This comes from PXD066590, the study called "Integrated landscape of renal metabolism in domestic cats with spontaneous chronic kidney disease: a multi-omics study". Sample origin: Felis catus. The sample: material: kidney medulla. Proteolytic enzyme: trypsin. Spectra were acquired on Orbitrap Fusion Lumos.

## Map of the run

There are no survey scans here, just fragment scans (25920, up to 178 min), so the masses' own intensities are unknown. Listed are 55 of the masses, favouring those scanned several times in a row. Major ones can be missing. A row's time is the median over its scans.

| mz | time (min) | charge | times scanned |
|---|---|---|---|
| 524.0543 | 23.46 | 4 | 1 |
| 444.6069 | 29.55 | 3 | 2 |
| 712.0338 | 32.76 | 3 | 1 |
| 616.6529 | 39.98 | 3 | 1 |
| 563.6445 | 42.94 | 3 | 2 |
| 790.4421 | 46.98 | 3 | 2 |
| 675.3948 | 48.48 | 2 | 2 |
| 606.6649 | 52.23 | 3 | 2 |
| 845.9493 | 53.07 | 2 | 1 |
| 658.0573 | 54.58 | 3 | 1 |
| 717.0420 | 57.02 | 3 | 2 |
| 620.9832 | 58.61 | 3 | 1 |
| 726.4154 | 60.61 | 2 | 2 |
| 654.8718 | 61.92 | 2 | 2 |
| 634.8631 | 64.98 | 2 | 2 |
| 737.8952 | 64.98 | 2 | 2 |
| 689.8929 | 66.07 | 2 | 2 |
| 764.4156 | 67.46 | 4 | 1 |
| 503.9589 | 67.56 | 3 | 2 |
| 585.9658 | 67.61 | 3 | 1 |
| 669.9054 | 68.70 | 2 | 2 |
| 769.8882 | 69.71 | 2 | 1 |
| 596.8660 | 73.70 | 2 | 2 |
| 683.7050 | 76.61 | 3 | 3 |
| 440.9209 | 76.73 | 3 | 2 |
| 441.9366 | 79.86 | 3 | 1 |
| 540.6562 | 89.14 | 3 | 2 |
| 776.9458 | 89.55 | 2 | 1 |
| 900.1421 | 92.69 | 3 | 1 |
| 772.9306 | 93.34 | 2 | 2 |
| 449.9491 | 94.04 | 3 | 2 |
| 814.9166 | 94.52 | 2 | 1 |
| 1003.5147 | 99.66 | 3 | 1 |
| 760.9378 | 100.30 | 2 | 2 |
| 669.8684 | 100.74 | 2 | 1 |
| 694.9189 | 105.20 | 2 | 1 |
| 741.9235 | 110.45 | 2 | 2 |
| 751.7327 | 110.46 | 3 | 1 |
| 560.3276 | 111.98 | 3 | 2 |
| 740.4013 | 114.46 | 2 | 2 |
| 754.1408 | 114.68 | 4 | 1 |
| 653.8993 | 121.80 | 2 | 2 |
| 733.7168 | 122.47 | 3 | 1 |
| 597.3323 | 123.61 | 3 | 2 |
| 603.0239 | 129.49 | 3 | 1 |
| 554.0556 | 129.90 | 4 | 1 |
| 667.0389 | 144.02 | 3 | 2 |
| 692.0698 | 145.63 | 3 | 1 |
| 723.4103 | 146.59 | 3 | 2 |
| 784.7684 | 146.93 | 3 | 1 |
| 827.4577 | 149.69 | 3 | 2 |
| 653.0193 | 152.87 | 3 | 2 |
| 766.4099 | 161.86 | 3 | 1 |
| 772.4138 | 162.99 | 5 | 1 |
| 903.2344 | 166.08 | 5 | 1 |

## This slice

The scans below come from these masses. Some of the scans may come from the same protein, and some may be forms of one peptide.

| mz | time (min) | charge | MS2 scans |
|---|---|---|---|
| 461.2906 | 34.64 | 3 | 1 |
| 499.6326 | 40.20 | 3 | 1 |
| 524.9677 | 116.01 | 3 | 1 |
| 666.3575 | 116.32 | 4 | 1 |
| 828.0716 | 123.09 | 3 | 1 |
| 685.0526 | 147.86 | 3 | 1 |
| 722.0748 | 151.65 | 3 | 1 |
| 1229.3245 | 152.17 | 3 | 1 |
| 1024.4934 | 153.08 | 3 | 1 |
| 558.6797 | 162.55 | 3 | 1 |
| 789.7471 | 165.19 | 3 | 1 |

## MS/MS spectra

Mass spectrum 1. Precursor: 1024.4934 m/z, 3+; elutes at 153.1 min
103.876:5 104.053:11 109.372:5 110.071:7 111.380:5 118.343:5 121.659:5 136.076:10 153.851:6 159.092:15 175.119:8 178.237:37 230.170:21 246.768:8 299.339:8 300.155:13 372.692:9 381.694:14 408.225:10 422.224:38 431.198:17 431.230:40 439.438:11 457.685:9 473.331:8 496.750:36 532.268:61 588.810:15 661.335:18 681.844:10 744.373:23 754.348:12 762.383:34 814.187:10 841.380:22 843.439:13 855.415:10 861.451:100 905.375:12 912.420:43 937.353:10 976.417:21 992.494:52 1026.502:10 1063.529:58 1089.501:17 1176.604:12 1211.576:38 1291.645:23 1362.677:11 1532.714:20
ID: [TMT6plex]-STQDTVMALDALSAYWIASHTM[Oxidation]EER (high)
Protein: C4a anaphylatoxin (A0ABI7YU38)
Peak assignments:
104.05	Imm-M
110.07	Imm-H
136.08	Imm-Y
159.09	Imm-W
175.12	y1
230.17	intact tag
300.16	int. ALD
431.20	int. MALD
661.34	b4
744.37	b5-H2O
754.35	y6-CH4SO
762.38	b5
841.38	y7-CH4SO
843.44	b6-H2O
861.45	b6
905.38	y7
912.42	y8-CH4SO
976.42	y8
992.49	b7
1063.53	b8
1089.50	y9
1176.60	b9
1211.58	y10-CH4SO
1291.65	b10
1362.68	b11
1532.71	y13-CH4SO

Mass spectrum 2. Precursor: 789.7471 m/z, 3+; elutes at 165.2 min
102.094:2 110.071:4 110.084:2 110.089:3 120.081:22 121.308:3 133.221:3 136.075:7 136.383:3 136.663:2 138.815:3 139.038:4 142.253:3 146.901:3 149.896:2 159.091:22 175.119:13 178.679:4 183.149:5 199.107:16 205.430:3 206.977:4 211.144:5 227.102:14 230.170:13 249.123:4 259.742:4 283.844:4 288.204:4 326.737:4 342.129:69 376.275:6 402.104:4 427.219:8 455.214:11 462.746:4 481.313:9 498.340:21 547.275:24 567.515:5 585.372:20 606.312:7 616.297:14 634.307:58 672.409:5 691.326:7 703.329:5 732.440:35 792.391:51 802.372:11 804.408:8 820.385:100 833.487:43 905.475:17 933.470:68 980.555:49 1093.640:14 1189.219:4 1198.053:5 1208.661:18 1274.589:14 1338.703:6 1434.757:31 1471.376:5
ID: [TMT6plex]-MGESWIPEDLFTFSPILR (high)
Protein: Cytochrome c oxidase assembly homolog COX15 (COX15, A0ABI7YH45)
Peak assignments:
120.08	Imm-F
159.09	Imm-W
175.12	y1
183.15	int. IP-CO
199.11	int. PE-CO
211.14	int. IP
227.10	int. PE
230.17	intact tag
249.12	int. FT
288.20	y2
342.13	int. PED
455.21	int. IPED
481.31	y4-NH3
498.34	y4
547.28	b3
585.37	y5
606.31	a4
616.30	b4-H2O
634.31	b4
703.33	int. PEDLFT
732.44	y6
792.39	a5
802.37	b5-H2O
820.39	b5
833.49	y7
905.48	a6
933.47	b6
980.56	y8
1093.64	y9
1208.66	y10
1274.59	b9
1434.76	y12

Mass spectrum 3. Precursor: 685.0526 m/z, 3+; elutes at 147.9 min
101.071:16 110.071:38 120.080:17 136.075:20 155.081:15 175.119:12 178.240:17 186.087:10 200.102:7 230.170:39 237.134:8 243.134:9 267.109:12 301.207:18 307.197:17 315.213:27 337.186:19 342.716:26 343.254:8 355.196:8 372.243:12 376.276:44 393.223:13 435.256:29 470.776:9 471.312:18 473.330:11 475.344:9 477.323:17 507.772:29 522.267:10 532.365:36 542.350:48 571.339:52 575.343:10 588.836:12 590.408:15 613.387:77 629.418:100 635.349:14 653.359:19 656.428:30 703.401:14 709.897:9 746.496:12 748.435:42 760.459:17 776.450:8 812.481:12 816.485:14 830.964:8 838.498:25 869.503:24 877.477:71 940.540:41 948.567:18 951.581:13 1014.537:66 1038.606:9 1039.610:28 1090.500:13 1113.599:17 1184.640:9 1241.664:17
ID: [TMT6plex]-AAVAAAQGAVHELLEFAR (high)
Protein: SH3 domain-containing protein (BCAR1, A0ABI7W590)
Peak assignments:
101.07	Imm-Q
110.07	Imm-H
120.08	Imm-F
175.12	y1
186.09	int. QG
200.10	int. AQ
230.17	intact tag
237.13	int. VH
243.13	int. EL
267.11	int. HE
301.21	b1
372.24	b2
393.22	y3
471.31	b3
507.77	y8++
522.27	y4
542.35	b4
588.84	b11++
613.39	b5
635.35	y5
653.36	b12++
709.90	b13++
748.44	y6
812.48	b7
830.96	b15++
869.50	b8
877.48	y7
940.54	b9
1014.54	y8
1039.61	b10
1113.60	y9
1184.64	y10
1241.66	y11

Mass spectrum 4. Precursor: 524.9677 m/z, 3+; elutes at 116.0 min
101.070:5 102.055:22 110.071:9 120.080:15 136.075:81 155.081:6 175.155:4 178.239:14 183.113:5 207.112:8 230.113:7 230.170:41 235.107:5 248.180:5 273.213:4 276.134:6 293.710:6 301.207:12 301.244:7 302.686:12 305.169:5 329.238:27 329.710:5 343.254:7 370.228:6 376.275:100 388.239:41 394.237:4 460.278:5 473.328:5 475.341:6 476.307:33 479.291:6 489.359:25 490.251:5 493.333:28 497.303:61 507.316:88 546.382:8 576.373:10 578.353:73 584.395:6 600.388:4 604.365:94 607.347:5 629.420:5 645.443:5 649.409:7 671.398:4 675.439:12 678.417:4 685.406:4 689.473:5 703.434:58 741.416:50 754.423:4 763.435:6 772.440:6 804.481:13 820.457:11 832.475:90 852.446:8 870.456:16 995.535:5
ID: [TMT6plex]-VFQVEYAMK[TMT6plex] (high)
Protein: Proteasome subunit alpha type (PSMA3, A0A337SD26)
Peak assignments:
101.07	Imm-Q
102.06	Imm-E
120.08	Imm-F
136.08	Imm-Y
207.11	int. YA-CO
230.17	intact tag
235.11	int. YA
276.13	int. FQ
301.24	a1
329.24	b1
376.28	y1
476.31	b2
507.32	y2
576.37	a3
578.35	y3
604.37	b3
675.44	a4
703.43	b4
741.42	y4
804.48	a5
832.48	b5
852.45	y5-H2O
870.46	y5
995.54	b6

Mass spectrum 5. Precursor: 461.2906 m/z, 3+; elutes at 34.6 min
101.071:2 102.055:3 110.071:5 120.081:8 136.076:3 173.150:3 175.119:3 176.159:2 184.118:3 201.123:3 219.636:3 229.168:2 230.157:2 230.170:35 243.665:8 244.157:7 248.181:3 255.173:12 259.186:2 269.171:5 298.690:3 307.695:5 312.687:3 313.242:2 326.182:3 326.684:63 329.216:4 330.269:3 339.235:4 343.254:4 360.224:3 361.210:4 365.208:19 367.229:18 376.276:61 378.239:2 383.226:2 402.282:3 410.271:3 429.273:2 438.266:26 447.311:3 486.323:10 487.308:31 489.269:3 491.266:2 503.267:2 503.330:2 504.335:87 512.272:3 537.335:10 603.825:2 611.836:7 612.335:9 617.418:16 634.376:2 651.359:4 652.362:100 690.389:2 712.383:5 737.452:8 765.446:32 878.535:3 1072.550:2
ID: [TMT6plex]-HAVDLIQK[TMT6plex] (high)
Protein: C4a anaphylatoxin (A0ABI7YU38)
Peak assignments:
101.07	Imm-Q
110.07	Imm-H
184.12	b1++
219.64	b2++
230.17	intact tag
244.16	y2-NH3++
269.17	b3++
326.68	b4++
339.24	a1
367.23	b1
376.28	y1
383.23	b5++
410.27	a2
438.27	b2
486.32	y2-H2O
487.31	y2-NH3
504.34	y2
537.34	b3
617.42	y3
652.36	b4
737.45	a5
765.45	b5
878.54	b6

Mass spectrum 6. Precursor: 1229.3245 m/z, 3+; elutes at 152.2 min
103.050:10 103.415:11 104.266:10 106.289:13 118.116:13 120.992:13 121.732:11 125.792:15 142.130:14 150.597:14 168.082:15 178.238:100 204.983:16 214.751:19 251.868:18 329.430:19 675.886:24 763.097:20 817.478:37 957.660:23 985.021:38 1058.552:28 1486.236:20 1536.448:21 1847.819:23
ID: [TMT6plex]-K[TMT6plex]EVYTPSSLFQDDFVIPDISEPGTWK[TMT6plex] (low)
Protein: C4a anaphylatoxin (A0ABI7YU38), if the peptide is right
Peak assignments:
675.89	b8++
817.48	y5
985.02	b13++
1058.55	b14++

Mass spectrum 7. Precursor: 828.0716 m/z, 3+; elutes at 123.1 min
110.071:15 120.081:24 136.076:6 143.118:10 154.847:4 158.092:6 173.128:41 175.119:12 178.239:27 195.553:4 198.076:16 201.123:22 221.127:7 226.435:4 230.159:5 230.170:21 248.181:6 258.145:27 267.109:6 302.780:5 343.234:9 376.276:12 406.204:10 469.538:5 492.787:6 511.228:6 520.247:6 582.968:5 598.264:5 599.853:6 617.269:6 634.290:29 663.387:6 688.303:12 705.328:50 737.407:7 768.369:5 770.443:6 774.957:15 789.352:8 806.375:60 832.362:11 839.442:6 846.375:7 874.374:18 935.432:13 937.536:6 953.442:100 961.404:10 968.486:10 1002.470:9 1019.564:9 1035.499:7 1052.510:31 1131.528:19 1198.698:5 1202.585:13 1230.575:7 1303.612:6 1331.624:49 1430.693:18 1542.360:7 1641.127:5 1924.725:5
ID: SLGISPFHEYAEVVFTANNSGSR (high)
Protein: Transthyretin (TTR, M3WEV9)
Peak assignments:
110.07	Imm-H
120.08	Imm-F
136.08	Imm-Y
158.09	y1-NH3
173.13	a2
175.12	y1
201.12	b2
258.15	b3
267.11	int. HE
406.20	y4
511.23	int. PFHE
520.25	y5
617.27	y6-NH3
634.29	y6
688.30	y7-NH3
705.33	y7
789.35	y8-NH3
806.38	y8
839.44	b8
935.43	y9-H2O
953.44	y9
968.49	b9
1052.51	y10
1202.59	b11
1331.62	b12
1430.69	b13

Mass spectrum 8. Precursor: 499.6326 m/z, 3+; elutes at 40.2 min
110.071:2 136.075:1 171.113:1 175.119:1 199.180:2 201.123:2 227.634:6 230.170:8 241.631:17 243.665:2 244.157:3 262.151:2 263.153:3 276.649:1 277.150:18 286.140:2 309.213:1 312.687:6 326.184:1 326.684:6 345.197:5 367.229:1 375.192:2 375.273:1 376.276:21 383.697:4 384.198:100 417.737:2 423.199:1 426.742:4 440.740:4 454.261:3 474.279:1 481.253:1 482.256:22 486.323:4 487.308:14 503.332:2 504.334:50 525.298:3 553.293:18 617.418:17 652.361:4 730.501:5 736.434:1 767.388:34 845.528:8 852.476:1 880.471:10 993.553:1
Against scan 5, this peptide measures about 115.03 Da heavier. Recurring here: scan 5's y1, y2 and y3. Shifted by that mass, divided by the ion's charge: that scan's b1 to 482.26 (b2 here), b1++ to 241.63 (b2++ here), b2 to 553.29 (b3 here), b2++ to 277.15 (b3++ here), b3 to 652.36 (b4 here).
ID: [TMT6plex]-DHAVDLIQK[TMT6plex] (high)
Protein: C4a anaphylatoxin (A0ABI7YU38)
Peak assignments:
110.07	Imm-H
171.11	int. AV
230.17	intact tag
241.63	b2++
244.16	y2-NH3++
277.15	b3++
286.14	int. AVD
309.21	y3++
326.68	b4++
345.20	b1
375.19	b5-H2O++
376.28	y1
384.20	b5++
423.20	int. HAVD
440.74	b6++
454.26	a2
482.26	b2
486.32	y2-H2O
487.31	y2-NH3
504.33	y2
525.30	a3
553.29	b3
617.42	y3
652.36	b4
730.50	y4
767.39	b5
845.53	y5
852.48	a6
880.47	b6
993.55	b7

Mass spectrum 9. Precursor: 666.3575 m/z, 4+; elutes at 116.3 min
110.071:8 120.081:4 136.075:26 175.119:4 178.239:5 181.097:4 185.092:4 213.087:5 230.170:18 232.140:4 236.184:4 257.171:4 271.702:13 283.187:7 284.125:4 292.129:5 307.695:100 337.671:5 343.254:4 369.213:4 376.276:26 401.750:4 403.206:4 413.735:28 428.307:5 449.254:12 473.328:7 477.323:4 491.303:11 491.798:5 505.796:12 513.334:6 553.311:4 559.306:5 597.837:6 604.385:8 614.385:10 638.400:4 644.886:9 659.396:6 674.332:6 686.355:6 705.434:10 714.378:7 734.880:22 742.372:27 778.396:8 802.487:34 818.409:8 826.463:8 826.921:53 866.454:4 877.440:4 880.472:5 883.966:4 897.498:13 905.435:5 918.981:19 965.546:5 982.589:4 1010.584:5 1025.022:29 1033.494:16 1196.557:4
ID: [TMT6plex]-RLDPDAIPSPIQVIEDDRNNR (low); else [TMT6plex]-RIDPDAIPSPIQVIEDDRNNR (low)
I/L variants: identical fragment masses.
Protein: SEC24 homolog C, COPII coat complex component (SEC24C, A0ABI7ZV11)
Peak assignments, taking the likeliest candidate:
175.12	y1
185.09	int. PS
213.09	int. DP
230.17	intact tag
284.13	int. PDA
307.70	b3++
337.67	y5++
369.21	int. AIPS
403.21	y3
413.74	b5++
449.25	b6++
505.80	b7++
559.31	y4
597.84	b9++
614.39	b3
674.33	y5
686.36	y11++
734.88	y12++
778.40	y13++
818.41	y14-NH3++
826.46	b5
826.92	y14++
880.47	b6-NH3
897.50	b6
918.98	y16++
982.59	a7
1010.58	b7
1025.02	y18++

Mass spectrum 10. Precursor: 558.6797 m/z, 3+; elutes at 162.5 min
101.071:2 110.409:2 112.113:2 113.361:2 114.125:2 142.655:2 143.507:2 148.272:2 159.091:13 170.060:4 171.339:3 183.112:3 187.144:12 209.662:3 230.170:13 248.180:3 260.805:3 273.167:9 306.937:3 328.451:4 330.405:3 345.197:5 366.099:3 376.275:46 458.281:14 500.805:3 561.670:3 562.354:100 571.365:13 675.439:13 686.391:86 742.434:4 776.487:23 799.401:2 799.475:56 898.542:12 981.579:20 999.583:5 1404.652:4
ID: [TMT6plex]-DLIDLVTLWK[TMT6plex] (high)
Protein: F-box protein 6 (FBXO6, A0ABI8ALT7)
Peak assignments:
159.09	Imm-W
230.17	intact tag
273.17	y2-NH3++
345.20	b1
376.28	y1
458.28	b2
562.35	y2
571.37	b3
675.44	y3
686.39	b4
776.49	y4
799.48	b5
898.54	b6
981.58	b7-H2O
999.58	b7

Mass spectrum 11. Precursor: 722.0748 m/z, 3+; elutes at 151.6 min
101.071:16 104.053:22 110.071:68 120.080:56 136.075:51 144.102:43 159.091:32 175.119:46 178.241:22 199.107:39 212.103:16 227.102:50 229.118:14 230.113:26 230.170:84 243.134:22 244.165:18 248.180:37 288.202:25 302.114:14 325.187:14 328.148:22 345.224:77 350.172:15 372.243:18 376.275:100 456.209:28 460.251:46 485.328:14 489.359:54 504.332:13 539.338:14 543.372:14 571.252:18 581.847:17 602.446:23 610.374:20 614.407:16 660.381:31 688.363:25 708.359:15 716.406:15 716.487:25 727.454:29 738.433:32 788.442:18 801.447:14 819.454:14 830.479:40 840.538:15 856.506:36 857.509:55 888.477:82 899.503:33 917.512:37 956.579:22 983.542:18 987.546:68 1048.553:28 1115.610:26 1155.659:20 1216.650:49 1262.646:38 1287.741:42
ID: [TMT6plex]-LTESGLSMVDWNLIK[TMT6plex] (high)
Protein: Cytochrome c oxidase assembly homolog COX15 (COX15, A0ABI7YH45)
Peak assignments:
104.05	Imm-M
159.09	Imm-W
230.17	intact tag
376.28	y1
489.36	y2
602.45	y3
660.38	b4
716.41	p-NH3+++
716.49	y4
830.48	b6
899.50	b7-H2O
917.51	b7
1048.55	b8
1262.65	b10
Probable second peptide in the scan: [TMT6plex]-AALLELWELR, 2+, precursor 721.93. Ions: y1 175.12, y2 288.20, b2 372.24, b3 485.33, b5 727.45, b6 840.54, b8 1155.66

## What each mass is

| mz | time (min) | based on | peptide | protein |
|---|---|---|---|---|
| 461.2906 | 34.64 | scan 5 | [TMT6plex]-HAVDLIQK[TMT6plex] | C4a anaphylatoxin (A0ABI7YU38) |
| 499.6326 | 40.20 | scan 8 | [TMT6plex]-DHAVDLIQK[TMT6plex] | C4a anaphylatoxin (A0ABI7YU38) |
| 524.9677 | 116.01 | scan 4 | [TMT6plex]-VFQVEYAMK[TMT6plex] | PSMA3 |
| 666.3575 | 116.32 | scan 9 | [TMT6plex]-RLDPDAIPSPIQVIEDDRNNR (I or L uncertain) | SEC24C |
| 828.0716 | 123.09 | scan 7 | SLGISPFHEYAEVVFTANNSGSR | TTR |
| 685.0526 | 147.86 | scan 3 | [TMT6plex]-AAVAAAQGAVHELLEFAR | BCAR1 |
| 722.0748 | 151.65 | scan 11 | [TMT6plex]-LTESGLSMVDWNLIK[TMT6plex] | COX15 |
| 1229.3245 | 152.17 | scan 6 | [TMT6plex]-K[TMT6plex]EVYTPSSLFQDDFVIPDISEPGTWK[TMT6plex] (uncertain) | C4a anaphylatoxin (A0ABI7YU38), if the peptide is right |
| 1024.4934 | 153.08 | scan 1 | [TMT6plex]-STQDTVMALDALSAYWIASHTM[Oxidation]EER | C4a anaphylatoxin (A0ABI7YU38) |
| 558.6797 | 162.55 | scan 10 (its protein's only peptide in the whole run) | [TMT6plex]-DLIDLVTLWK[TMT6plex] | FBXO6 (rests on one peptide) |
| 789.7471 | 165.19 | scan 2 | [TMT6plex]-MGESWIPEDLFTFSPILR | COX15 |

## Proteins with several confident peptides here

- Scans 1, 5 and 8: 3 peptides of C4a anaphylatoxin (A0ABI7YU38). These scans cover residues 1147-1155 and 1405-1429 of its 1848 residues. Scan 6 may belong here too.
- Scans 2 and 11: 2 peptides of Cytochrome c oxidase assembly homolog COX15 (COX15, A0ABI7YH45). These scans cover residues 95-109 and 299-316 of its 413 residues.